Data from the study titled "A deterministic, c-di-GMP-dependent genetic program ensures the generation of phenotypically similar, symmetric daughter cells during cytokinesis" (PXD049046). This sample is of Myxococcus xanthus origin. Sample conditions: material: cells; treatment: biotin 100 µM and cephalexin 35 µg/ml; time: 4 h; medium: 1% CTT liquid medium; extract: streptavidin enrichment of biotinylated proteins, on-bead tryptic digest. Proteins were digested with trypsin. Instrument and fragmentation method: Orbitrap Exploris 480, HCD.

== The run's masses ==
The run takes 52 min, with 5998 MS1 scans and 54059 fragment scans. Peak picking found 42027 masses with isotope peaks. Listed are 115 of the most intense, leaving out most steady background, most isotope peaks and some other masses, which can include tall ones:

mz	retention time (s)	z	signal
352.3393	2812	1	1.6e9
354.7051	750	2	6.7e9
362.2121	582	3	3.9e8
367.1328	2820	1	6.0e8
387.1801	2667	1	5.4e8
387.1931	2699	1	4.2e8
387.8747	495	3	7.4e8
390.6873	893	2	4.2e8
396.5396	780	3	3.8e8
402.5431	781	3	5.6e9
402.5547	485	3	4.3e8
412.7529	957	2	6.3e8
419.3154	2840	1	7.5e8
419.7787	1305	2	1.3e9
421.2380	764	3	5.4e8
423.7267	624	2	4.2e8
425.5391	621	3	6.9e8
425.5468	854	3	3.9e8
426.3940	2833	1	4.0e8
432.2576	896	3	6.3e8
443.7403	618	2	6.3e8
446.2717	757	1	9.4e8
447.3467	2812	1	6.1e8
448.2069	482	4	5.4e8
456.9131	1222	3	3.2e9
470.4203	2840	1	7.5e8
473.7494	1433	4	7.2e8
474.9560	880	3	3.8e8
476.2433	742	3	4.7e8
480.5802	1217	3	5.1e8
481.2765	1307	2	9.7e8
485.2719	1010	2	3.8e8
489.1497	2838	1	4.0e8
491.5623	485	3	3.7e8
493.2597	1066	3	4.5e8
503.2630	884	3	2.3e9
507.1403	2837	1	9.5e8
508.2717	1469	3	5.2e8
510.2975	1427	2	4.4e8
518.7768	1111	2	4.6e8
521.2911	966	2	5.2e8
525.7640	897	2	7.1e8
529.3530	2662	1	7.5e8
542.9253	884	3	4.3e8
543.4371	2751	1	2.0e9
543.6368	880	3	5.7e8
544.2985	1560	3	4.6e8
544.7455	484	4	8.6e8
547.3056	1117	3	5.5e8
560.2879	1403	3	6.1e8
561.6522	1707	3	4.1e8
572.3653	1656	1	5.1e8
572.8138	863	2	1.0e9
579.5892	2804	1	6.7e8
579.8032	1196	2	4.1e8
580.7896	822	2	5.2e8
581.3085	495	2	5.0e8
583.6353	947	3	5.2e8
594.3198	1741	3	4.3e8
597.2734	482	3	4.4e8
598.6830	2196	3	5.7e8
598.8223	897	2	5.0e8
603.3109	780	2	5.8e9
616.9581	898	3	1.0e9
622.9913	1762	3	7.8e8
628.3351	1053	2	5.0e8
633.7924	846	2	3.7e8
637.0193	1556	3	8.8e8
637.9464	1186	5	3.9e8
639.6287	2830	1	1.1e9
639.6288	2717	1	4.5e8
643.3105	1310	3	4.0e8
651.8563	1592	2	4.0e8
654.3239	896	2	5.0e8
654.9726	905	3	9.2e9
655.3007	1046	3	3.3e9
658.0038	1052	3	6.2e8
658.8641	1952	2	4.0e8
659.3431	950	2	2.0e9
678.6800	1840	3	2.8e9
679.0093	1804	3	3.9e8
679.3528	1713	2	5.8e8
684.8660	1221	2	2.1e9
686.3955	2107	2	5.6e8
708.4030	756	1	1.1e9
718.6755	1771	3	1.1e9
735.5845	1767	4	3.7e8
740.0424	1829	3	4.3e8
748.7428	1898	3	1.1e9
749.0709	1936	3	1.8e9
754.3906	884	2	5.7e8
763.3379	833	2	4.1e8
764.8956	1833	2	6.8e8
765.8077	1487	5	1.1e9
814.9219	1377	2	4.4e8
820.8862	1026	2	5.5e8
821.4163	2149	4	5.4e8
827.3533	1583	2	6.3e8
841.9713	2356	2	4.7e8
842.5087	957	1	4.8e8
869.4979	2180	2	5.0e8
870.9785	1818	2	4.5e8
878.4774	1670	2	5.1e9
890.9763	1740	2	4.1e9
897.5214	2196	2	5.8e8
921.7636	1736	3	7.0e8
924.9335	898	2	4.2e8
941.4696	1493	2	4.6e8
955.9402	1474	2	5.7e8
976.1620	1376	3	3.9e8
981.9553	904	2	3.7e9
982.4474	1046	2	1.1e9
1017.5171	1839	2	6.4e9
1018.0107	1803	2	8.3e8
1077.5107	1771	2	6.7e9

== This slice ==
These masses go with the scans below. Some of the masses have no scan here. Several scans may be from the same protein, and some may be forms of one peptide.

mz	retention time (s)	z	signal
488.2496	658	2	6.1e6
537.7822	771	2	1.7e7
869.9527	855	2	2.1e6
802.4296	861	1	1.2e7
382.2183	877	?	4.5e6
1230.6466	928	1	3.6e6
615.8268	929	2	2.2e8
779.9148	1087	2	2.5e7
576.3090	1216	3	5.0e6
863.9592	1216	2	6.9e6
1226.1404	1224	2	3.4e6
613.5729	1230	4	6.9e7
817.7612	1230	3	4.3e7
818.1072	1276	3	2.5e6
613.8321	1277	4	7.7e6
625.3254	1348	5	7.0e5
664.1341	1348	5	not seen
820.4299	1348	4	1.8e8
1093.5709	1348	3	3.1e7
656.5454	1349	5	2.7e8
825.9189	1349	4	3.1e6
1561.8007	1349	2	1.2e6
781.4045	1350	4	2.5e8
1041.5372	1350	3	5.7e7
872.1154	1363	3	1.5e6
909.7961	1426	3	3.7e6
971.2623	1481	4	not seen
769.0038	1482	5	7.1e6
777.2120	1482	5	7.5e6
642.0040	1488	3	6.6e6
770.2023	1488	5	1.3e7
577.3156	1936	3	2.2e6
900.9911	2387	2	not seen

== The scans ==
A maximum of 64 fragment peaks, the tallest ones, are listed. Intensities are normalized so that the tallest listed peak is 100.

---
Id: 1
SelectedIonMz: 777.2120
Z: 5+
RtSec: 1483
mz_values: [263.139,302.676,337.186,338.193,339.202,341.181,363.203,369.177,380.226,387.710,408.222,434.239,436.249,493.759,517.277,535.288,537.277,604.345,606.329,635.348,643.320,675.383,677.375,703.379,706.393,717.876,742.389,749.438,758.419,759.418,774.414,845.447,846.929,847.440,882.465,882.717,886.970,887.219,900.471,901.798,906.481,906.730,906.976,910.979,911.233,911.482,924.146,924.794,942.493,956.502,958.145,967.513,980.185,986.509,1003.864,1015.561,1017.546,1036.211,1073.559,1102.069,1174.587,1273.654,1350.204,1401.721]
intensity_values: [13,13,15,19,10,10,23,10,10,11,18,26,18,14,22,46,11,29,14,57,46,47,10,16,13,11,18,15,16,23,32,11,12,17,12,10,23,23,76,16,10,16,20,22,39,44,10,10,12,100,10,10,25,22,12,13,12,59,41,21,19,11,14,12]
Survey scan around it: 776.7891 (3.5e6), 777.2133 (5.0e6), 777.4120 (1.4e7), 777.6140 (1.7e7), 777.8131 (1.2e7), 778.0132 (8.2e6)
Suggested sequence: VAAPPPAATPAAPAPAAEKPVE(+57.02)KPGHQVTSPFVGTFYR (60%); VAAPPPAATPAAPAPAAEKPVEK(+57.02)PGHQVTSPFVGTFYR (5%)
The peaks do not settle the modification site.
From: Biotin carboxyl carrier protein of acetyl-CoA carboxylase (accB, Q1D0B8), if the peptide is right
Assignments, taking the likeliest candidate: internal AAPP (337.19) | b4 (339.20) | internal PAAT (341.18) | internal APPP (363.20) | internal PAAE (369.18) | internal PAAPA (408.22) | internal PPPAA (434.24) | b5 (436.25) | y8^2 (493.76) | internal PPPAAT (535.29) | y9^2 (537.28) | b7 (604.35) | y5 (643.32) | b8 (675.38) | y6 (742.39) | b9-18 (758.42) | y15^2 (846.93) | y24^3 (900.47) | y16^2 (910.98) | y16^2 M+1 (911.48) | y25^3 (924.15) | y26^3 (956.50) | y27^3 (980.19) | y8 (986.51) | y28^3 (1003.86) | b12 (1015.56) | y29^3 (1036.21) | y19^2 (1102.07) | y10 (1174.59) | y11 (1273.65) | y24^2 (1350.20) | y12 (1401.72)

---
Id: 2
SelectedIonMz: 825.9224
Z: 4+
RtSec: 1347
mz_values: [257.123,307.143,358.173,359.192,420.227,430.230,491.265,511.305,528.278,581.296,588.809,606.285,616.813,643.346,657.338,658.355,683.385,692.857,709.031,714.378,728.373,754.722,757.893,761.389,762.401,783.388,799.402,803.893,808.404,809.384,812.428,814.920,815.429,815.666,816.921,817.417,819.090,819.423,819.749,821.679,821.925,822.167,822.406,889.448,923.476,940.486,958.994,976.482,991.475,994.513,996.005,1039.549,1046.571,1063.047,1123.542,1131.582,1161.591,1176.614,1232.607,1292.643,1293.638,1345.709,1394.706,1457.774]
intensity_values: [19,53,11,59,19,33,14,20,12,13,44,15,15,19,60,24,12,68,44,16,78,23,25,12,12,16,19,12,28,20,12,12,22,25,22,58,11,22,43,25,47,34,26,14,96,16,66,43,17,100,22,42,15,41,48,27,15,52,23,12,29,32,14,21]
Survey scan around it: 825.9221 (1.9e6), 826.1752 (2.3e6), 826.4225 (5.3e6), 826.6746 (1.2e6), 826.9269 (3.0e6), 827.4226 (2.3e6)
Suggested sequence: RGQGPETTIVHHAAPAPVAASVGVEYTAPAAPR plus a sodium ion in place of a proton (+21.982 Da), site not determined (40%)
From: Biotin carboxyl carrier protein of acetyl-CoA carboxylase (accB, Q1D0B8), if the peptide is right
Assignments: y5 (511.31) | b11^2 (588.81) | b12^2 (657.34) | y7 (683.39) | b13^2 (692.86) | y22^3 (709.03) | b14^2 (728.37) | y23^3 (754.72) | b8-18 (809.38) | b16^2 (812.43) | b25^3 (819.09) | b25^3 M+1 (819.42) | precursor-17^4 (821.68) | precursor-17^4 M+1 (821.93) | y19^2 (923.48) | b9 (940.49) | y20^2 (958.99) | y21^2 (994.51) | b10 (1039.55) | y22^2 (1063.05) | y23^2 (1131.58) | b11 (1176.61) | y28-17^2 (1394.71)

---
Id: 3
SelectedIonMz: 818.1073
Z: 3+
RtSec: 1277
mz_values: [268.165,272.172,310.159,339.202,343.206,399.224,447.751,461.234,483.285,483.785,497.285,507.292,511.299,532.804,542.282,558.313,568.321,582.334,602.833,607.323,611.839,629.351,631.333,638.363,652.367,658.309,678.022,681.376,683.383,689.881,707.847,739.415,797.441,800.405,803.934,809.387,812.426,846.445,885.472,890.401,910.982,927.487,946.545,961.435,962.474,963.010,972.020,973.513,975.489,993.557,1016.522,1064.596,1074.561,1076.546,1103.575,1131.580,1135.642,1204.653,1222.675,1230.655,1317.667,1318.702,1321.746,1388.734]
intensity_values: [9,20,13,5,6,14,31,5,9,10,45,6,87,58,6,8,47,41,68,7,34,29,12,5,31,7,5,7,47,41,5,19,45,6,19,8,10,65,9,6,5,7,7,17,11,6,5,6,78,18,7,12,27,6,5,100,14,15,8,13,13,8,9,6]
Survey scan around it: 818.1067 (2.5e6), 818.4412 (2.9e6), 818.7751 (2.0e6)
Suggested sequence: IVHHAAPAPVAASVGVEYTAPAAPR (99%)
From: Biotin carboxyl carrier protein of acetyl-CoA carboxylase (accB, Q1D0B8)
Assignments: internal APV (268.17) | y2 (272.17) | internal APVA (339.20) | y3 (343.21) | b8^2 (399.22) | b9^2 (447.75) | b10^2 (497.29) | internal PAPVAA (507.29) | y5 (511.30) | b11^2 (532.80) | b5 (558.31) | b12^2 (568.32) | y6 (582.33) | b13-18^2 (602.83) | y12-17^2 (607.32) | b13^2 (611.84) | b6 (629.35) | b14-18^2 (652.37) | y7 (683.38) | b15^2 (689.88) | b16^2 (739.42) | b8 (797.44) | b17^2 (803.93) | precursor-17^3 (812.43) | y8 (846.45) | b18^2 (885.47) | y9 (975.49) | b10 (993.56) | b11 (1064.60) | y10 (1074.56) | y11 (1131.58) | b12 (1135.64) | b13-18 (1204.65) | b13 (1222.68) | y12 (1230.66) | y13 (1317.67) | b14 (1321.75) | y14 (1388.73)

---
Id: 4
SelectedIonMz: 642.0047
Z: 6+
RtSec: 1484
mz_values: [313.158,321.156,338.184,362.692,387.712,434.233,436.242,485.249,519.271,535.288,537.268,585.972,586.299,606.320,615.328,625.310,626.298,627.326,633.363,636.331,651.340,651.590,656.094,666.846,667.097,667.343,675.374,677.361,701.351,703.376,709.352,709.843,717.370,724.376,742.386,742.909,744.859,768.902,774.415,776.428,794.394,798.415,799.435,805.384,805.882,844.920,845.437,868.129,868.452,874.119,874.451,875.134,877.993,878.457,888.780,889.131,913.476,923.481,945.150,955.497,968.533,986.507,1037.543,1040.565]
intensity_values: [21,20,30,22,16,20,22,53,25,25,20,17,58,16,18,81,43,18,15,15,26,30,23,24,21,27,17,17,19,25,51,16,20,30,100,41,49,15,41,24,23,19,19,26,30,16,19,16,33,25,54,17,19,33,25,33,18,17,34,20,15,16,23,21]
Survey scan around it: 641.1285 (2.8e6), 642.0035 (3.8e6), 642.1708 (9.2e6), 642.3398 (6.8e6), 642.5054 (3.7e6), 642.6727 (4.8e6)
Suggested sequence: VAAPPPAATPAAPAPAAEKPVEKPGHQVTSPFVGTFYR and a sodium ion in place of a proton (+21.982 Da), position not fixed by the fragments (40%)
From: Biotin carboxyl carrier protein of acetyl-CoA carboxylase (accB, Q1D0B8), if the peptide is right
Assignments: y5-18^2 (313.16) | y2-17 (321.16) | y2 (338.18) | y6-18^2 (362.69) | y3 (485.25) | internal PPPAAT (535.29) | y9^2 (537.27) | y4 (586.30) | y5-18 (625.31) | y5-17 (626.30) | b8 (675.37) | y12^2 (701.35) | y6-18 (724.38) | y6 (742.39) | b9 (776.43) | y14^2 (798.42) | y24^3 (888.78) | y8 (986.51)

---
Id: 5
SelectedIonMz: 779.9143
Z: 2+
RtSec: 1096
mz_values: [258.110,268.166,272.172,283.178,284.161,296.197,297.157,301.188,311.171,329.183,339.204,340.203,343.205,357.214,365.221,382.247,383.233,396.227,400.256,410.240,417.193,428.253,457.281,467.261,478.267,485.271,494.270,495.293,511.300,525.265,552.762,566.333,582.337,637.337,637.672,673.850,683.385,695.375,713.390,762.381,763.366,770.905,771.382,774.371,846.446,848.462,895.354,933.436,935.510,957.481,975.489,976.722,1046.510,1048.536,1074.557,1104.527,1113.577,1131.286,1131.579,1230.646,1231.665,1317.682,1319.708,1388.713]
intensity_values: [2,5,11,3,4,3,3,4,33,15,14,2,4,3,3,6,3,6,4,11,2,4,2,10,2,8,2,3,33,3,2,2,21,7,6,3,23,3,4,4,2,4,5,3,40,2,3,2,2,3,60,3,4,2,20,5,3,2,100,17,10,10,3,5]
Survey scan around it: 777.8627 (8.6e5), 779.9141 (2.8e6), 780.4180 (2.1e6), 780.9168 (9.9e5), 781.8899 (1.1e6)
Relative to scan 3, this peptide measures about 893.49 Da lighter. Recurring here: that scan's y7, y8, y9, y10, y11, y12, y13 and y14. Shifted by that mass: that scan's b13 to 329.18 (b4 here), b14 to 428.25 (b5 here).
Suggested sequence: VAASVGVEYTAPAAPR (99%)
From: Biotin carboxyl carrier protein of acetyl-CoA carboxylase (accB, Q1D0B8)
Assignments: y2 (272.17) | a4 (301.19) | b4-18 (311.17) | b4 (329.18) | y3 (343.21) | a5 (400.26) | b5-18 (410.24) | b5 (428.25) | a6 (457.28) | b6-18 (467.26) | b6 (485.27) | y5-17 (494.27) | y5 (511.30) | b7-18 (566.33) | y6 (582.34) | y7 (683.39) | b8-18 (695.38) | b8 (713.39) | precursor-18^2 (770.91) | y8 (846.45) | y9-18 (957.48) | y9 (975.49) | b11 (1048.54) | y10 (1074.56) | y11-18 (1113.58) | y11 (1131.58) | y12 (1230.65) | y13 (1317.68) | y14 (1388.71)

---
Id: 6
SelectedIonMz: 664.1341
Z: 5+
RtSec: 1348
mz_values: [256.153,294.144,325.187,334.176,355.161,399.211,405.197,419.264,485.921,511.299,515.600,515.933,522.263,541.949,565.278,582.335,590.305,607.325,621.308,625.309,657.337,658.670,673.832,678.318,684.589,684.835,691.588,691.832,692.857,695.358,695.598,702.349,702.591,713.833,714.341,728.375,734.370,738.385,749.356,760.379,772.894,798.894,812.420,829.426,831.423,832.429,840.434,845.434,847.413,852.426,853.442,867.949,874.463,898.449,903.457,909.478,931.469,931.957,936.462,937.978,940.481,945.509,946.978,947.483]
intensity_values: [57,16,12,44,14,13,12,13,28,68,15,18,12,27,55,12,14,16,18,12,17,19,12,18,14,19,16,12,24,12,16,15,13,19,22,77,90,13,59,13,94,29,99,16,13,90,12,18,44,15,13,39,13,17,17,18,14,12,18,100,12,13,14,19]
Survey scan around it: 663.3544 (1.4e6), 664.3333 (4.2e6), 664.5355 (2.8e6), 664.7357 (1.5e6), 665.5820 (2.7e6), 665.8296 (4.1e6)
Suggested sequence: RGQGPETTIVHHAAPAPVAASVGVEYTAPAAPR with a calcium ion in place of two protons (+37.947 Da) (unlocalised) (40%)
From: Biotin carboxyl carrier protein of acetyl-CoA carboxylase (accB, Q1D0B8), if the peptide is right
Assignments: y5^2 (256.15) | b7-17^2 (355.16) | b4 (399.21) | b8-18^2 (405.20) | b14^3 (485.92) | y5 (511.30) | b16^3 (541.95) | y6 (582.34) | b18^3 (607.33) | b6 (625.31) | b12^2 (657.34) | y13^2 (678.32) | b13^2 (692.86) | y14^2 (713.83) | y22^3 (714.34) | b14^2 (728.38) | y15^2 (749.36) | y16^2 (798.89) | b16^2 (812.42) | y8-17 (829.43) | y17^2 (847.41) | b17-17^2 (852.43) | y19^2 (931.47) | b9 (940.48)

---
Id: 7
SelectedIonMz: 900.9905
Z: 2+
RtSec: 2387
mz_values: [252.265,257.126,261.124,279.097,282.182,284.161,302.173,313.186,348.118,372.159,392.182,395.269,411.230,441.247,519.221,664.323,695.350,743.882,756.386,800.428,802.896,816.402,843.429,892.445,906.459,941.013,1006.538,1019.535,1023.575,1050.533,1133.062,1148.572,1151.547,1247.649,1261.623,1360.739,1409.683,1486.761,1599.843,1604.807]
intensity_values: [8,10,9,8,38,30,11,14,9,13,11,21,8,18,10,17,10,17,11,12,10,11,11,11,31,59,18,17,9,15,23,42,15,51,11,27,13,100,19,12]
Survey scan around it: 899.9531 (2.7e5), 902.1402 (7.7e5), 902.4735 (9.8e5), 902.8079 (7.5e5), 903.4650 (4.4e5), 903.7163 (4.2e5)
Suggested sequence: ALQQIVEILESSDVTR (90%)
From: Biotin carboxyl carrier protein of acetyl-CoA carboxylase (accB, Q1D0B8)
Assignments: b3 (313.19) | b4 (441.25) | y6 (664.32) | y14-17^2 (800.43) | y8 (906.46) | y9 (1019.54) | y10 (1148.57) | y11 (1247.65) | y12 (1360.74) | y14-17 (1599.84)

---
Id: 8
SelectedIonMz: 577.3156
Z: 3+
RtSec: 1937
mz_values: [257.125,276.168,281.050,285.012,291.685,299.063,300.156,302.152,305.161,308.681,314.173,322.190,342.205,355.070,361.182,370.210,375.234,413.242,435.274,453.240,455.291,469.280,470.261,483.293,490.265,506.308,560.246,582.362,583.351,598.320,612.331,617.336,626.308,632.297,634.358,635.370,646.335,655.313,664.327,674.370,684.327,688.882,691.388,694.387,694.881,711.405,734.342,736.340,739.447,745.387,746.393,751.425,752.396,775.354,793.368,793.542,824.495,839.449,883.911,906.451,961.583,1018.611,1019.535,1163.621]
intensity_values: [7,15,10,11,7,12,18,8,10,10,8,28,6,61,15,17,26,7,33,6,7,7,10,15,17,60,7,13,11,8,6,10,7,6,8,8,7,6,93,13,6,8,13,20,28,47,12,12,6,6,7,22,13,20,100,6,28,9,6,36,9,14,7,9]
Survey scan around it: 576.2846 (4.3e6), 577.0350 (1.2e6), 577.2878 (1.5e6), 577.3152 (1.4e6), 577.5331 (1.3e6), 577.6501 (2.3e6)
Relative to scan 7, this peptide measures about 71.04 Da lighter. Recurring here: scan 7's y6, y8 and y9. Shifted by that mass: scan 7's b4 to 370.21 (b3 here).
Suggested sequence: LQQIVEILESSDVTR (99%)
From: Biotin carboxyl carrier protein of acetyl-CoA carboxylase (accB, Q1D0B8)
Assignments: internal QQ (257.13) | y2 (276.17) | internal IVE (342.21) | b3 (370.21) | y3 (375.23) | internal IVEI (455.29) | internal QQIV (469.28) | internal QIVE (470.26) | b4 (483.29) | y4 (490.27) | b5 (582.36) | y6 (664.33) | b6-17 (694.39) | b6 (711.41) | y7-18 (775.35) | y7 (793.37) | b7 (824.50) | y8 (906.45) | y9 (1019.54)

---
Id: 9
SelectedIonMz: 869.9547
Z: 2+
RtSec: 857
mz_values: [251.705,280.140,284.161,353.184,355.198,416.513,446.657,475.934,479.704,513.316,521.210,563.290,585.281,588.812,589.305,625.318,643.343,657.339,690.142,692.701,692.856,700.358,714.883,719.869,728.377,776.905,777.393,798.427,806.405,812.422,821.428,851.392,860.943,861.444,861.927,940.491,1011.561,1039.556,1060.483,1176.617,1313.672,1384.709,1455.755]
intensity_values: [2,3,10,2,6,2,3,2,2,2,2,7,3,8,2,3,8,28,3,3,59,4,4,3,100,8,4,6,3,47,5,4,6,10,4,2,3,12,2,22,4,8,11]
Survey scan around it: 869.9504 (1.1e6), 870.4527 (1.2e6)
Suggested sequence: RGQGPETTIVHHAAPAP (99%)
From: Biotin carboxyl carrier protein of acetyl-CoA carboxylase (accB, Q1D0B8)
Assignments: internal HAA (280.14) | y3 (284.16) | y4 (355.20) | y6 (563.29) | b11^2 (588.81) | b6 (625.32) | b12^2 (657.34) | b13^2 (692.86) | y7 (700.36) | b14-17^2 (719.87) | b14^2 (728.38) | b15^2 (776.91) | b16^2 (812.42) | precursor-18^2 (860.94) | precursor-17^2 (861.44) | b9 (940.49) | a10 (1011.56) | b10 (1039.56) | b11 (1176.62) | b12 (1313.67) | b13 (1384.71) | b14 (1455.76)

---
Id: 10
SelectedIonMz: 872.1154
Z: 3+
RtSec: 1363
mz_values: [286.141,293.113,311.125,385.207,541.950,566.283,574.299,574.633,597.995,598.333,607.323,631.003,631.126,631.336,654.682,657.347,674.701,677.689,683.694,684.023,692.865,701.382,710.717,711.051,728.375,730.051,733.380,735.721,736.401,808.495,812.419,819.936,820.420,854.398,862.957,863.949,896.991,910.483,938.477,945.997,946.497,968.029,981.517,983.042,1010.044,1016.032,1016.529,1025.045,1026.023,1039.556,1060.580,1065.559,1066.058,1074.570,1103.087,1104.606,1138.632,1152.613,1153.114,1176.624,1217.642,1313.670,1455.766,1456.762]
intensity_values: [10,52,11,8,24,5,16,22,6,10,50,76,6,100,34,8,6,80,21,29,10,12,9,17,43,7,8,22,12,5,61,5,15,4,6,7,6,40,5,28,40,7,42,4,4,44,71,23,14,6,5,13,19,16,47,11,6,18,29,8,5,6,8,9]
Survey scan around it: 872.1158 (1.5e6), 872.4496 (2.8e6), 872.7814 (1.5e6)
Relative to scan 9, this peptide measures about 875.43 Da heavier. The peaks in common include scan 9's b10, b11, b12, b12^2, b13^2, b14, b14^2 and b16^2.
Suggested sequence: RGQGPETTIVHHAAPAPVAASVGVEY (99%)
From: Biotin carboxyl carrier protein of acetyl-CoA carboxylase (accB, Q1D0B8)
Assignments: internal GVE (286.14) | y2-18 (293.11) | y2 (311.13) | internal VGVE (385.21) | y5 (566.28) | b12^2 (657.35) | b13^2 (692.87) | b14^2 (728.38) | b16^2 (812.42) | b18^2 (910.48) | b19^2 (946.00) | b19^2 M+1 (946.50) | b20^2 (981.52) | b21-18^2 (1016.03) | b21-17^2 (1016.53) | b21^2 (1025.05) | b10 (1039.56) | b22-18^2 (1065.56) | b22-17^2 (1066.06) | b22^2 (1074.57) | b23^2 (1103.09) | b24^2 (1152.61) | b24^2 M+1 (1153.11) | b11 (1176.62) | b12 (1313.67) | b14 (1455.77) | b14 M+1 (1456.76)

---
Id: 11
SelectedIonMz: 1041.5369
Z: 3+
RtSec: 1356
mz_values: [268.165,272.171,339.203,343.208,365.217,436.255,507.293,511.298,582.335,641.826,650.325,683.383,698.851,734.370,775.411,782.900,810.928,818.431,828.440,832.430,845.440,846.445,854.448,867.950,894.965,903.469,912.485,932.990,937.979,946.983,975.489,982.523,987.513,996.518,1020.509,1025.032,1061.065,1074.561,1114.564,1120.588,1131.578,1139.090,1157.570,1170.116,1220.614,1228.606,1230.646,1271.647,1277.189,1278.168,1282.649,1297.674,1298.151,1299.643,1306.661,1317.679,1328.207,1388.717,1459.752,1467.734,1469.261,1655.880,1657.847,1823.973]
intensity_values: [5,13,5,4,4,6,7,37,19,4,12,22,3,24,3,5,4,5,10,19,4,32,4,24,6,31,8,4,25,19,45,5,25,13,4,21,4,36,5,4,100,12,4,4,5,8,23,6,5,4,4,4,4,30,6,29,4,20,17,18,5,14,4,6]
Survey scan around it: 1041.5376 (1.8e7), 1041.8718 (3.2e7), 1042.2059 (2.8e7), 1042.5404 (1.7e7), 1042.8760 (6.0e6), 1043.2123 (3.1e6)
Relative to scan 3, the neutral mass is about 670.29 Da heavier. Recurring here: that scan's y7, y8, y9, y10, y11, y12, y13 and y14. Moved by the same mass, divided by the ion's charge: scan 3's b5 to 1228.61 (b12 here), b6 to 1299.64 (b13 here), b8 to 1467.73 (b15 here), b8^2 to 734.37 (b15^2 here), b9^2 to 782.90 (b16^2 here).
Suggested sequence: GQGPETTIVHHAAPAPVAASVGVEYTAPAAPR (99%)
From: Biotin carboxyl carrier protein of acetyl-CoA carboxylase (accB, Q1D0B8)
Assignments: internal APV (268.17) | y2 (272.17) | internal APVA (339.20) | y3 (343.21) | internal PAPV (365.22) | internal PAPVA (436.26) | internal PAPVAA (507.29) | y5 (511.30) | y6 (582.34) | b13^2 (650.33) | y7 (683.38) | b14^2 (698.85) | b15^2 (734.37) | b16^2 (782.90) | y17^2 (828.44) | b17^2 (832.43) | y8 (846.45) | b18^2 (867.95) | b19^2 (903.47) | y19^2 (912.49) | b20-18^2 (937.98) | b20^2 (946.98) | y9 (975.49) | b21-18^2 (987.51) | b21^2 (996.52) | b10 (1020.51) | b22^2 (1025.03) | y10 (1074.56) | y23^2 (1120.59) | y11 (1131.58) | b24^2 (1139.09) | b11 (1157.57) | y24^2 (1170.12) | b25^2 (1220.61) | b12 (1228.61) | y12 (1230.65) | a13 (1271.65) | y26^2 (1277.19) | b27-17^2 (1298.15) | b13 (1299.64) | b27^2 (1306.66) | y13 (1317.68) | y14 (1388.72) | y15 (1459.75) | b15 (1467.73) | y30^2 (1469.26) | y17 (1655.88) | y19 (1823.97)

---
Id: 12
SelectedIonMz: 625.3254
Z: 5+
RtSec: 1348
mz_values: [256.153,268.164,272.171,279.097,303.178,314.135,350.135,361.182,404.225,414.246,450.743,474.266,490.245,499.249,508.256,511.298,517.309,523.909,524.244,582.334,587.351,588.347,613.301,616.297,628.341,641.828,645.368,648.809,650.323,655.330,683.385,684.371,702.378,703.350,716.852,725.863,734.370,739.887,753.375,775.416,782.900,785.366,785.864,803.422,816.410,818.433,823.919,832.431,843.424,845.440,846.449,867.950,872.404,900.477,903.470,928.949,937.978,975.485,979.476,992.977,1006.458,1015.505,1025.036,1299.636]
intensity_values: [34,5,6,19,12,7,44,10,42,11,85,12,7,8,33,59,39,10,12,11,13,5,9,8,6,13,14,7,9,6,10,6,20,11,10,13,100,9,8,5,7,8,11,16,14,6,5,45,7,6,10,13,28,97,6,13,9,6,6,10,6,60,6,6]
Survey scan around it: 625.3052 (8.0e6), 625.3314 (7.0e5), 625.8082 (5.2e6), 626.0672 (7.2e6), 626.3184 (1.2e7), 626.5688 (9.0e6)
Same neutral mass as scan 11, at another charge and at about the same time. The peaks in common include that scan's b19^2, b22^2, y2, y5, y6, y7, y8 and y9.
Suggested sequence: GQGPETTIVHHAAPAPVAASVGVEYTAPAAPR (90%)
From: Biotin carboxyl carrier protein of acetyl-CoA carboxylase (accB, Q1D0B8)
Assignments: y5^2 (256.15) | internal APV (268.16) | y2 (272.17) | y4 (414.25) | y5 (511.30) | y6 (582.33) | b13^2 (650.32) | y7 (683.39) | b15-17^2 (725.86) | b15^2 (734.37) | b16^2 (782.90) | b17-17^2 (823.92) | b17^2 (832.43) | y8 (846.45) | b18^2 (867.95) | b19^2 (903.47) | b20-18^2 (937.98) | y9 (975.49) | b22^2 (1025.04) | b13 (1299.64)
Further peaks fit a co-eluting peptide: AYDPTDLIDAR/2 at m/z 625.31, with b3 (350.14) | y3 (361.18) | y4 (474.27) | y5 (587.35) | y6 (702.38) | y7 (803.42) | y8 (900.48) | y9 (1015.51)

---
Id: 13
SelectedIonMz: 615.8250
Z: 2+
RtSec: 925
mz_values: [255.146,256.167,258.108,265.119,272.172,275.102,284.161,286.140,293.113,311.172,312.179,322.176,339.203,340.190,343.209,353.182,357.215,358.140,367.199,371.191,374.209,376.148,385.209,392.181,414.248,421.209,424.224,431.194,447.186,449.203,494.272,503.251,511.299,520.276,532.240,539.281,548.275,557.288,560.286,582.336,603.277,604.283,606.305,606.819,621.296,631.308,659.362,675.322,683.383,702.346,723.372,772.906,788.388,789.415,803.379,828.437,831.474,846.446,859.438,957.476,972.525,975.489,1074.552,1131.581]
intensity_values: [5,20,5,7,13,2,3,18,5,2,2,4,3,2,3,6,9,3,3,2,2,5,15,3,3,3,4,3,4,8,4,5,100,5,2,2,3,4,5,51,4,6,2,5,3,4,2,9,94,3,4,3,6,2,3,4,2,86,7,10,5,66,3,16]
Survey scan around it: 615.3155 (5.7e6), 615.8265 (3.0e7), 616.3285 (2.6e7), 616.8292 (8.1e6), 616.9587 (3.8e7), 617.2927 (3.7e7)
Against scan 5, the neutral mass is about 328.18 Da lighter. Recurring here: that scan's y3, y5, y6, y7, y8, y9, y10 and y11. Shifted by that mass: that scan's b8 to 385.21 (b4 here).
Suggested sequence: VGVEYTAPAAPR (99%)
From: Biotin carboxyl carrier protein of acetyl-CoA carboxylase (accB, Q1D0B8)
Assignments: y2-17 (255.15) | b3 (256.17) | internal YT (265.12) | y2 (272.17) | internal EY-18 (275.10) | internal GVE (286.14) | internal EY (293.11) | internal APAA (311.17) | y3 (343.21) | a4 (357.22) | b4-18 (367.20) | b4 (385.21) | internal VEY (392.18) | y4 (414.25) | internal GVEY (449.20) | y5-17 (494.27) | y5 (511.30) | a5 (520.28) | b5 (548.28) | y11-18^2 (557.29) | y6 (582.34) | precursor-18^2 (606.82) | b6-18 (631.31) | y7 (683.38) | b7-18 (702.35) | y8-18 (828.44) | y8 (846.45) | y9-18 (957.48) | y9 (975.49) | y10 (1074.55) | y11 (1131.58)

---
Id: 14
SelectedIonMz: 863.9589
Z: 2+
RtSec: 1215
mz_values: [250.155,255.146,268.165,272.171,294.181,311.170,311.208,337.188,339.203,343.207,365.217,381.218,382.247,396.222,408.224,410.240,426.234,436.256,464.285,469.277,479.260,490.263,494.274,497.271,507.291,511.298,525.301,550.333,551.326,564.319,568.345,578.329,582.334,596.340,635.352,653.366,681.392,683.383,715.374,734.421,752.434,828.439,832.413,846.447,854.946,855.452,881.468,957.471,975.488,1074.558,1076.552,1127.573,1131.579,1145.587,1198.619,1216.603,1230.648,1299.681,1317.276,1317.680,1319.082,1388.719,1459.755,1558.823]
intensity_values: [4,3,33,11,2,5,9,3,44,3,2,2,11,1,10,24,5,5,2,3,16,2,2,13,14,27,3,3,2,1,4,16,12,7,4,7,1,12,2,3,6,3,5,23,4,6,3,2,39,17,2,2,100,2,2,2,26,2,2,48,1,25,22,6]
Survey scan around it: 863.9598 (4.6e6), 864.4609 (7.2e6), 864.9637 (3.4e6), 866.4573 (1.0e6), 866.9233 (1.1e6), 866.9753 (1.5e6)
Against scan 5, the neutral mass is about 168.09 Da heavier. Recurring here: scan 5's y7, y8, y9, y10, y11, y12, y13 and y14. Shifted by that mass: scan 5's b4 to 497.27 (b6 here), b5 to 596.34 (b7 here), b6 to 653.37 (b8 here), b8 to 881.47 (b10 here).
Suggested sequence: APVAASVGVEYTAPAAPR (99%)
From: Biotin carboxyl carrier protein of acetyl-CoA carboxylase (accB, Q1D0B8)
Assignments: b3-18 (250.16) | y2-17 (255.15) | b3 (268.17) | y2 (272.17) | internal APAA (311.17) | a4 (311.21) | internal PAAP (337.19) | b4 (339.20) | y3 (343.21) | a5 (382.25) | b5 (410.24) | internal PVAAS (426.23) | a6 (469.28) | b6-18 (479.26) | y5-17 (494.27) | b6 (497.27) | y5 (511.30) | internal PVAASV (525.30) | a7 (568.35) | b7-18 (578.33) | y6 (582.33) | b7 (596.34) | b8-18 (635.35) | b8 (653.37) | y7 (683.38) | b9-18 (734.42) | b9 (752.43) | y17^2 (828.44) | y8 (846.45) | precursor-18^2 (854.95) | precursor-17^2 (855.45) | b10 (881.47) | y9-18 (957.47) | y9 (975.49) | y10 (1074.56) | b12-18 (1127.57) | y11 (1131.58) | b12 (1145.59) | b13-18 (1198.62) | y12 (1230.65) | y13 (1317.68) | y14 (1388.72) | y15 (1459.76) | y16 (1558.82)

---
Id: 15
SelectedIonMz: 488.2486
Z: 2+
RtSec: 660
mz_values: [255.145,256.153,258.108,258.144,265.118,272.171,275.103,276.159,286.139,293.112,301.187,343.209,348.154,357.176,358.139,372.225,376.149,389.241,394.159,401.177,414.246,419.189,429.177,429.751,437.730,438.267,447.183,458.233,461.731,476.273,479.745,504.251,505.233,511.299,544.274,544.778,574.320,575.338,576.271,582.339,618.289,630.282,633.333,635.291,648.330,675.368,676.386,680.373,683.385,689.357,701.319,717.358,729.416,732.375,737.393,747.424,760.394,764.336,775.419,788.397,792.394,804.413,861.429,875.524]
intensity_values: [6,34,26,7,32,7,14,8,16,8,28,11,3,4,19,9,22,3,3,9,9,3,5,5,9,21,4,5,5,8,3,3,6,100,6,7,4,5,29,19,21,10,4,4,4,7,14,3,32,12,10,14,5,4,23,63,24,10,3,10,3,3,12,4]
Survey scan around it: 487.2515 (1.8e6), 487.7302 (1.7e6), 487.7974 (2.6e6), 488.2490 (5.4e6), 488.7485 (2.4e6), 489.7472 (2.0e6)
Against scan 13, this peptide measures about 255.15 Da lighter. The peaks in common include scan 13's y2, y3, y4, y5, y6 and y7.
Suggested sequence: EYTAPAAPR (99%)
From: Biotin carboxyl carrier protein of acetyl-CoA carboxylase (accB, Q1D0B8)
Assignments: y2-17 (255.15) | y5^2 (256.15) | a2 (265.12) | y2 (272.17) | b2-18 (275.10) | b2 (293.11) | y3 (343.21) | b3-18 (376.15) | b3 (394.16) | y4 (414.25) | b4-18 (447.18) | y5 (511.30) | y6 (582.34) | y7 (683.39)

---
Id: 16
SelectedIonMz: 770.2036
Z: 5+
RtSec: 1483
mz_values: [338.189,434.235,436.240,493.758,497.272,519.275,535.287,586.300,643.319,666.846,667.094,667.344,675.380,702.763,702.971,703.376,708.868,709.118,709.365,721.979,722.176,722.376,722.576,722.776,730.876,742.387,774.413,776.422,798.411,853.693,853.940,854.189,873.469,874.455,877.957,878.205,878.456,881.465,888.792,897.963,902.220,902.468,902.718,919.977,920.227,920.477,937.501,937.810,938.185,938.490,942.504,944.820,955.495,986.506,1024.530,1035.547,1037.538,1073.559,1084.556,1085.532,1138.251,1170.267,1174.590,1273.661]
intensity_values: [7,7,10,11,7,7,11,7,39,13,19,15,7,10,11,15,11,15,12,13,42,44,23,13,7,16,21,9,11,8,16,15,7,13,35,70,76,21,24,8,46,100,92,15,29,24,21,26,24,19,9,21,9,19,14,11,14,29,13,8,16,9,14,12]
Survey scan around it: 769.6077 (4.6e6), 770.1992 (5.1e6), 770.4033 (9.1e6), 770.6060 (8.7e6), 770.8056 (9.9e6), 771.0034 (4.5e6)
Suggested sequence: VAAPPPAATPAAPAPAAEKPVEKPGHQVTSPFVGTFYR with a sodium ion in place of a proton (+21.982 Da) (unlocalised) (40%)
From: Biotin carboxyl carrier protein of acetyl-CoA carboxylase (accB, Q1D0B8), if the peptide is right
Assignments: y8^2 (493.76) | internal PPPAAT (535.29) | y4 (586.30) | y5 (643.32) | b8 (675.38) | y35^5 (721.98) | y35^5 M+1 (722.18) | y35^5 M+2 (722.38) | y35^5 M+3 (722.58) | y6 (742.39) | b9 (776.42) | y14^2 (798.41) | y24^3 (888.79) | y16-17^2 (902.47) | y26^3 (944.82) | y8 (986.51) | y29^3 (1024.53) | y9 (1073.56) | y34^3 (1170.27) | y10 (1174.59) | y11 (1273.66)

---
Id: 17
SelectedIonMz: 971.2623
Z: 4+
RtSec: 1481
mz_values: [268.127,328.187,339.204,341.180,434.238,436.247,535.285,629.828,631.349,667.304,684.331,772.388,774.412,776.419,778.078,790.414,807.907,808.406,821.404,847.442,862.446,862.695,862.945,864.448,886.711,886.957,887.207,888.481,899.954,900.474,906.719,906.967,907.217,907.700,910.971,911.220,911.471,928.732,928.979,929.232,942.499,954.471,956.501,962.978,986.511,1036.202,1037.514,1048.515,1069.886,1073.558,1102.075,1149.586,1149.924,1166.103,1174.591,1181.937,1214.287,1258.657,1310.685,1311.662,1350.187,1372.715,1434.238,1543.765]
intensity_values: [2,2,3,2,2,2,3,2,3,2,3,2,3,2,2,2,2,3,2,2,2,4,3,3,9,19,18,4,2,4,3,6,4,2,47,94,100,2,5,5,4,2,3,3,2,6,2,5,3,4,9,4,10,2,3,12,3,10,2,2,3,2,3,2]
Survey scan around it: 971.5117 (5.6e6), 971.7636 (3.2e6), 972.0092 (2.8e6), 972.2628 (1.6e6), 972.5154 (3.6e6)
Suggested sequence: VAAPPPAATPAAPAPAAEK(+57.02)PVEKPGHQVTSPFVGTFYR (15%); VAAPPPAATPAAPAPAAEKPVE(+57.02)KPGHQVTSPFVGTFYR (15%); VAAPPPAATPAAPAPAAE(+57.02)KPVEKPGHQVTSPFVGTFYR (5%)
The peaks do not settle the modification site.
From: Biotin carboxyl carrier protein of acetyl-CoA carboxylase (accB, Q1D0B8), if the peptide is right
Assignments, taking the likeliest candidate: b4 (339.20) | internal PAAT (341.18) | internal PPPAA (434.24) | b5 (436.25) | internal PPPAAT (535.29) | b9 (776.42) | y24^3 (900.47) | y16^2 (910.97) | y16^2 M+1 (911.47) | y36^4 (928.73) | y36^4 M+1 (928.98) | y36^4 M+2 (929.23) | y26^3 (956.50) | y8 (986.51) | y29^3 (1036.20) | y30^3 (1069.89) | y9 (1073.56) | y33^3 (1149.59) | y33^3 M+1 (1149.92) | y20^2 (1166.10) | y10 (1174.59) | y34^3 (1181.94) | y35^3 (1214.29) | y24^2 (1350.19) | y26^2 (1434.24)

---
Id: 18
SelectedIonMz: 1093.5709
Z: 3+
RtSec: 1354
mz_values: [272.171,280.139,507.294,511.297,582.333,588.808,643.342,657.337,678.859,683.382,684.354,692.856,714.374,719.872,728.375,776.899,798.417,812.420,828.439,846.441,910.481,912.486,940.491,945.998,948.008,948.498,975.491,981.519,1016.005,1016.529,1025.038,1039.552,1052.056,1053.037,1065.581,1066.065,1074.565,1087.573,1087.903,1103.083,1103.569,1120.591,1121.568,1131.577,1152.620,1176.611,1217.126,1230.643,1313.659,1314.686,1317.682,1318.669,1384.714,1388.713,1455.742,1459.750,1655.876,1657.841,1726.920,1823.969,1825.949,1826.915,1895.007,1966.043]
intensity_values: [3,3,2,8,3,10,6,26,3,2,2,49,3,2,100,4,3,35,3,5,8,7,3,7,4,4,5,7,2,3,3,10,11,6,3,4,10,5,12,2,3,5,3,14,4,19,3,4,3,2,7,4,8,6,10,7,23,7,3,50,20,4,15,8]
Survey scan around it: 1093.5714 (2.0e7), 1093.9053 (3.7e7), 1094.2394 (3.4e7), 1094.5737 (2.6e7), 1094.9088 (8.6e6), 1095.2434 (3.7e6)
Compared with scan 12, this peptide measures about 156.10 Da heavier. Shared peaks include scan 12's y2, y5, y6, y7, y8 and y9. Shifted by that mass, divided by the ion's charge: scan 12's b13 to 1455.74 (b14 here), b13^2 to 728.38 (b14^2 here), b15^2 to 812.42 (b16^2 here), b17^2 to 910.48 (b18^2 here), b18^2 to 946.00 (b19^2 here).
Suggested sequence: RGQGPETTIVHHAAPAPVAASVGVEYTAPAAPR (99%)
From: Biotin carboxyl carrier protein of acetyl-CoA carboxylase (accB, Q1D0B8)
Assignments: y2 (272.17) | internal HAA (280.14) | internal PAPVAA (507.29) | y5 (511.30) | y6 (582.33) | b11^2 (588.81) | b12^2 (657.34) | y7 (683.38) | b13-17^2 (684.35) | b13^2 (692.86) | b14-17^2 (719.87) | b14^2 (728.38) | b15^2 (776.90) | b16^2 (812.42) | y17^2 (828.44) | y8 (846.44) | b18^2 (910.48) | y19^2 (912.49) | b9 (940.49) | b19^2 (946.00) | y20^2 (948.01) | y9 (975.49) | b20^2 (981.52) | b21-17^2 (1016.53) | b21^2 (1025.04) | b10 (1039.55) | y22^2 (1052.06) | b22-17^2 (1066.07) | y10 (1074.57) | precursor-18^3 (1087.57) | precursor-17^3 (1087.90) | b23^2 (1103.08) | y23^2 (1120.59) | y11 (1131.58) | b24^2 (1152.62) | b11 (1176.61) | b25^2 (1217.13) | y12 (1230.64) | b12 (1313.66) | y13 (1317.68) | b13 (1384.71) | y14 (1388.71) | b14 (1455.74) | y15 (1459.75) | y17 (1655.88) | y18 (1726.92) | y19 (1823.97) | y20 (1895.01) | y21 (1966.04)

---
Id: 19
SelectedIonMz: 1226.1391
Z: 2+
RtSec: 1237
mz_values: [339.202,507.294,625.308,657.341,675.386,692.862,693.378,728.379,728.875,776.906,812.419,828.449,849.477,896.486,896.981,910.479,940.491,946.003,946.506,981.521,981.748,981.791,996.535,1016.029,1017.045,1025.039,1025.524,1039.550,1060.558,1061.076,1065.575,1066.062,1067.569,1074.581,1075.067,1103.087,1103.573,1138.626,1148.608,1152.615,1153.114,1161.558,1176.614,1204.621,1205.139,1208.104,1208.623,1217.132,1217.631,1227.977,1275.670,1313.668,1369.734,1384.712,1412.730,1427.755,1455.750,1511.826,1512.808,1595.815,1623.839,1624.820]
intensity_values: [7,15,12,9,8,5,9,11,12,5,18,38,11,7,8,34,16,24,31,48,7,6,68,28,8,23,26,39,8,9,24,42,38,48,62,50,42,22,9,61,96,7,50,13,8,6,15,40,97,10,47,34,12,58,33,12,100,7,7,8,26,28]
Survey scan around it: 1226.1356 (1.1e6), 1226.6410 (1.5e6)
Compared with scan 10, this peptide measures about 163.06 Da lighter. Recurring here: that scan's b16^2, b18^2, b19^2, b20^2, b21^2, b22^2, b23^2 and b24^2.
Suggested sequence: RGQGPETTIVHHAAPAPVAASVGVE (99%)
From: Biotin carboxyl carrier protein of acetyl-CoA carboxylase (accB, Q1D0B8)
Assignments: internal APVA (339.20) | internal PAPVAA (507.29) | b6 (625.31) | b12^2 (657.34) | b13^2 (692.86) | b14^2 (728.38) | b14^2 M+1 (728.88) | b15^2 (776.91) | b16^2 (812.42) | y9 (828.45) | b18^2 (910.48) | b9 (940.49) | b19^2 (946.00) | b19^2 M+1 (946.51) | b20^2 (981.52) | y11 (996.54) | b21-18^2 (1016.03) | b21^2 (1025.04) | b10 (1039.55) | b22-18^2 (1065.58) | b22-17^2 (1066.06) | y12 (1067.57) | b22^2 (1074.58) | b23^2 (1103.09) | y13 (1138.63) | b24^2 (1152.62) | b24^2 M+1 (1153.11) | b11 (1176.61) | precursor-18^2 (1217.13) | precursor-17^2 (1217.63) | y14 (1275.67) | b12 (1313.67) | b13 (1384.71) | y15 (1412.73) | a14 (1427.76) | b14 (1455.75) | b16 (1623.84)

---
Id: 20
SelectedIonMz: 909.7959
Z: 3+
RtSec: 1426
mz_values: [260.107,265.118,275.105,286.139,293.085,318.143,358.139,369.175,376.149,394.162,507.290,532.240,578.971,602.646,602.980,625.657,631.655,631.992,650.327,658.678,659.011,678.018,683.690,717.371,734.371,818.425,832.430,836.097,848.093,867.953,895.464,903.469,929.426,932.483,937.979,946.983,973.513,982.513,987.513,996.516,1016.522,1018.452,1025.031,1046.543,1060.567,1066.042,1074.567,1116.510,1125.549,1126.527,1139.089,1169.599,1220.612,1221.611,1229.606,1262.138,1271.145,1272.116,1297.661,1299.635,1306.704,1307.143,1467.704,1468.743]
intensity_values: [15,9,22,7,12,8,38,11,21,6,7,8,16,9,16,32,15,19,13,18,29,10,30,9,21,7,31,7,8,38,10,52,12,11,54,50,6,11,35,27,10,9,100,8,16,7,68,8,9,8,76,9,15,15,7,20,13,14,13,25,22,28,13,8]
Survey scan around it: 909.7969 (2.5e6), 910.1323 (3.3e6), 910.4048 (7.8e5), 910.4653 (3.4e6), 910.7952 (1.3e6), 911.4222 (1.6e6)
Against scan 11, the neutral mass is about 395.22 Da lighter. Recurring here: scan 11's b17^2, b18^2, b19^2, b20^2, b21^2, b22^2, b24^2 and b25^2.
Suggested sequence: GQGPETTIVHHAAPAPVAASVGVEYTAP (90%)
From: Biotin carboxyl carrier protein of acetyl-CoA carboxylase (accB, Q1D0B8)
Assignments: internal YT (265.12) | internal GVE (286.14) | internal EYT-18 (376.15) | internal EYT (394.16) | internal PAPVAA (507.29) | b13^2 (650.33) | b15^2 (734.37) | b17^2 (832.43) | b18^2 (867.95) | b19^2 (903.47) | b20-18^2 (937.98) | b20^2 (946.98) | b21-18^2 (987.51) | b21^2 (996.52) | b22-17^2 (1016.52) | b22^2 (1025.03) | b23-17^2 (1066.04) | b23^2 (1074.57) | b24^2 (1139.09) | b25^2 (1220.61) | b26-18^2 (1262.14) | b26^2 (1271.15) | b27-18^2 (1297.66) | b13 (1299.64)

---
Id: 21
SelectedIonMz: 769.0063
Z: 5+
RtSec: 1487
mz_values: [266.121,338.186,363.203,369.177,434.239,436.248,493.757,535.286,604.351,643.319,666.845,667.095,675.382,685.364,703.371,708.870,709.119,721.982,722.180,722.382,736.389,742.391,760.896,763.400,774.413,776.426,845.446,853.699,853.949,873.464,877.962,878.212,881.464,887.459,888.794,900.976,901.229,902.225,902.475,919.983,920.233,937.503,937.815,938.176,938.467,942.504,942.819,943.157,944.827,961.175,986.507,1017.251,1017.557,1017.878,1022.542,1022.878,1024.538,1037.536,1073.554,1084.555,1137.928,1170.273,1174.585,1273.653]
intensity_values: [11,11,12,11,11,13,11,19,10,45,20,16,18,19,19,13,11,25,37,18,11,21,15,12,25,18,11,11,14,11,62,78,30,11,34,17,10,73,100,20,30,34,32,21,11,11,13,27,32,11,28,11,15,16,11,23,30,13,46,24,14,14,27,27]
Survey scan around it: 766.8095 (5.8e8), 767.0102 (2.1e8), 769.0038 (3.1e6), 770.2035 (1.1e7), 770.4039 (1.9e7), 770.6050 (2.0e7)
Suggested sequence: VAAPPPAATPAAPAPAAEKPVEKP(+15.99)GHQVTSPFVGTFYR (25%); VAAPPPAATP(+15.99)AAPAPAAEKPVEKPGHQVTSPFVGTFYR (5%)
The peaks do not settle the modification site.
From: Biotin carboxyl carrier protein of acetyl-CoA carboxylase (accB, Q1D0B8), if the peptide is right
Assignments, taking the likeliest candidate: y2 (338.19) | internal APPP (363.20) | internal PAAE (369.18) | internal PPPAA (434.24) | b5 (436.25) | y8^2 (493.76) | internal PPPAAT (535.29) | b7 (604.35) | y5 (643.32) | b8 (675.38) | y6 (742.39) | y13-18^2 (760.90) | b9 (776.43) | y26^3 (942.82) | y26^3 M+1 (943.16) | y8 (986.51) | y29^3 (1022.54) | y29^3 M+1 (1022.88) | y9 (1073.55) | y10 (1174.59) | y11 (1273.65)

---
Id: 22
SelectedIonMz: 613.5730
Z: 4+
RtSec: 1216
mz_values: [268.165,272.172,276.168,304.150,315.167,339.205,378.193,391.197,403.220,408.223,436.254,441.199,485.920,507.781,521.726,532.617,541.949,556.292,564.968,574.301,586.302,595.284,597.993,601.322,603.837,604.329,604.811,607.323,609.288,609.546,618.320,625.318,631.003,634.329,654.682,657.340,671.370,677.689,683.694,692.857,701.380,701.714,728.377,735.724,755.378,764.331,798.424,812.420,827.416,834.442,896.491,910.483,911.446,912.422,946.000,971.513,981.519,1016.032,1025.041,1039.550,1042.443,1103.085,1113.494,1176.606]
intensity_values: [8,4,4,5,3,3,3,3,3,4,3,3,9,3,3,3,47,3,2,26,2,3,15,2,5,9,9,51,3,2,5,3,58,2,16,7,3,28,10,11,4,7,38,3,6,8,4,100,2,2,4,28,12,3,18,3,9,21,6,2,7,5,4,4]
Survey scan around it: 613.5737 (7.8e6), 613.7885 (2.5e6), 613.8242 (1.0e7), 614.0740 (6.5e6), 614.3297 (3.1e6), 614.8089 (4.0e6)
Same neutral mass as scan 19, at another charge and at about the same time. Shared peaks include that scan's b13^2, b14^2, b16^2, b18^2, b19^2, b20^2, b21^2 and b23^2.
Suggested sequence: RGQGPETTIVHHAAPAPVAASVGVE (99%)
From: Biotin carboxyl carrier protein of acetyl-CoA carboxylase (accB, Q1D0B8)
Assignments: internal APV (268.17) | y3 (304.15) | internal ASVG (315.17) | internal APVA (339.21) | y4 (403.22) | internal PAPVA (436.25) | b14^3 (485.92) | b16^3 (541.95) | b17^3 (574.30) | b18^3 (607.32) | b19^3 (631.00) | b20^3 (654.68) | b12^2 (657.34) | b21^3 (683.69) | b13^2 (692.86) | b14^2 (728.38) | b23^3 (735.72) | b16^2 (812.42) | b18^2 (910.48) | b19^2 (946.00) | b20^2 (981.52) | b21-18^2 (1016.03) | b21^2 (1025.04) | b10 (1039.55) | b23^2 (1103.09) | b11 (1176.61)

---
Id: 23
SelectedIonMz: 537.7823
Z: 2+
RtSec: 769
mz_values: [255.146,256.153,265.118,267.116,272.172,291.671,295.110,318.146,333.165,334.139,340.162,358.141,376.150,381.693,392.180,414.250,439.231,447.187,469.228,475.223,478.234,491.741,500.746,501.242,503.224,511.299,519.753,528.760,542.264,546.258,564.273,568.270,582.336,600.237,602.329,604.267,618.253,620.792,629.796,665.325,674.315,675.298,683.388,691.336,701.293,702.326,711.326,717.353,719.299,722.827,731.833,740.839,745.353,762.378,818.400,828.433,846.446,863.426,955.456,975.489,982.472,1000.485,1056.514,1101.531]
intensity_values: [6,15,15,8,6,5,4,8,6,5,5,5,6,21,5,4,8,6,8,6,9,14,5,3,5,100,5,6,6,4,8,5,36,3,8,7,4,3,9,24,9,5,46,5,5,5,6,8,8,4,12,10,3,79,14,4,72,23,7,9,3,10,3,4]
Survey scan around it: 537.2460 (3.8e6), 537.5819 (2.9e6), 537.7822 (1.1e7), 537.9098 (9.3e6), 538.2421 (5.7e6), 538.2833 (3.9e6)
Relative to scan 15, the neutral mass is about 99.07 Da heavier. Recurring here: that scan's y2, y4, y5, y5^2, y6 and y7. Moved by the same mass: that scan's b2 to 392.18 (b3 here).
Suggested sequence: VEYTAPAAPR (99%)
From: Biotin carboxyl carrier protein of acetyl-CoA carboxylase (accB, Q1D0B8)
Assignments: y2-17 (255.15) | y5^2 (256.15) | internal YT (265.12) | y2 (272.17) | y6^2 (291.67) | b3 (392.18) | y4 (414.25) | b4-18 (475.22) | y5 (511.30) | b5-18 (546.26) | b5 (564.27) | y6 (582.34) | y7 (683.39) | y8-18 (828.43) | y8 (846.45) | y9 (975.49)

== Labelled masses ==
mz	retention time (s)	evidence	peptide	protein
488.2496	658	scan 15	EYTAPAAPR	accB
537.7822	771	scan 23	VEYTAPAAPR	accB
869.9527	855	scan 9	RGQGPETTIVHHAAPAP	accB
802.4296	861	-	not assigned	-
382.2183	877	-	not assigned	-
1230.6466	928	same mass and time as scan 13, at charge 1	VGVEYTAPAAPR	accB
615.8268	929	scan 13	VGVEYTAPAAPR	accB
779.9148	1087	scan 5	VAASVGVEYTAPAAPR	accB
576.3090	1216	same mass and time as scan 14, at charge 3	APVAASVGVEYTAPAAPR	accB
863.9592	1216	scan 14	APVAASVGVEYTAPAAPR	accB
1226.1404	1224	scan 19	RGQGPETTIVHHAAPAPVAASVGVE	accB
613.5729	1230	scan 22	RGQGPETTIVHHAAPAPVAASVGVE	accB
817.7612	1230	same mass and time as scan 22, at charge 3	RGQGPETTIVHHAAPAPVAASVGVE	accB
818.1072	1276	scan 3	IVHHAAPAPVAASVGVEYTAPAAPR	accB
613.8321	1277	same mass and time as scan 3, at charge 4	IVHHAAPAPVAASVGVEYTAPAAPR	accB
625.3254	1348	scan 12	GQGPETTIVHHAAPAPVAASVGVEYTAPAAPR	accB
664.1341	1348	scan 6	RGQGPETTIVHHAAPAPVAASVGVEYTAPAAPR with a calcium ion in place of two protons (+37.947 Da); the site is not settled (only a guess)	accB, if the peptide is right
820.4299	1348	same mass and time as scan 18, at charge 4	RGQGPETTIVHHAAPAPVAASVGVEYTAPAAPR	accB
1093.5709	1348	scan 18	RGQGPETTIVHHAAPAPVAASVGVEYTAPAAPR	accB
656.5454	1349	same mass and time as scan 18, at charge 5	RGQGPETTIVHHAAPAPVAASVGVEYTAPAAPR	accB
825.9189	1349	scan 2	RGQGPETTIVHHAAPAPVAASVGVEYTAPAAPR with a sodium ion in place of a proton (+21.982 Da) (unlocalised) (only a guess)	accB, if the peptide is right
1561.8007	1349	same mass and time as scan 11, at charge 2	GQGPETTIVHHAAPAPVAASVGVEYTAPAAPR	accB
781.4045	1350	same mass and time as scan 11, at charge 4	GQGPETTIVHHAAPAPVAASVGVEYTAPAAPR	accB
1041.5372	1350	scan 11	GQGPETTIVHHAAPAPVAASVGVEYTAPAAPR	accB
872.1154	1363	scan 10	RGQGPETTIVHHAAPAPVAASVGVEY	accB
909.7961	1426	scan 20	GQGPETTIVHHAAPAPVAASVGVEYTAP	accB
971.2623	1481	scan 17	VAAPPPAATPAAPAPAAEK(+57.02)PVEKPGHQVTSPFVGTFYR (only a guess)	accB, if the peptide is right
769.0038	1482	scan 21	VAAPPPAATPAAPAPAAEKPVEKP(+15.99)GHQVTSPFVGTFYR (only a guess)	accB, if the peptide is right
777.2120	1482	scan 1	VAAPPPAATPAAPAPAAEKPVE(+57.02)KPGHQVTSPFVGTFYR (uncertain)	accB, if the peptide is right
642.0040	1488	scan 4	VAAPPPAATPAAPAPAAEKPVEKPGHQVTSPFVGTFYR, carrying a sodium ion in place of a proton (+21.982 Da) at an undetermined site (only a guess)	accB, if the peptide is right
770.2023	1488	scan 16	VAAPPPAATPAAPAPAAEKPVEKPGHQVTSPFVGTFYR, carrying a sodium ion in place of a proton (+21.982 Da) at an undetermined site (only a guess)	accB, if the peptide is right
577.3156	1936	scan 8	LQQIVEILESSDVTR	accB
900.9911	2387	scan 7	ALQQIVEILESSDVTR	accB

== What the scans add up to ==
- Scans 3, 5, 7, 8, 9, 10, 11, 12, 13, 14, 15, 18, 19, 20, 22 and 23: 14 peptides of Biotin carboxyl carrier protein of acetyl-CoA carboxylase (accB, Q1D0B8). These scans cover residues 35-50 and 64-96 of its 199 residues. Scans 1, 2, 4, 6, 16, 17 and 21 may belong here too.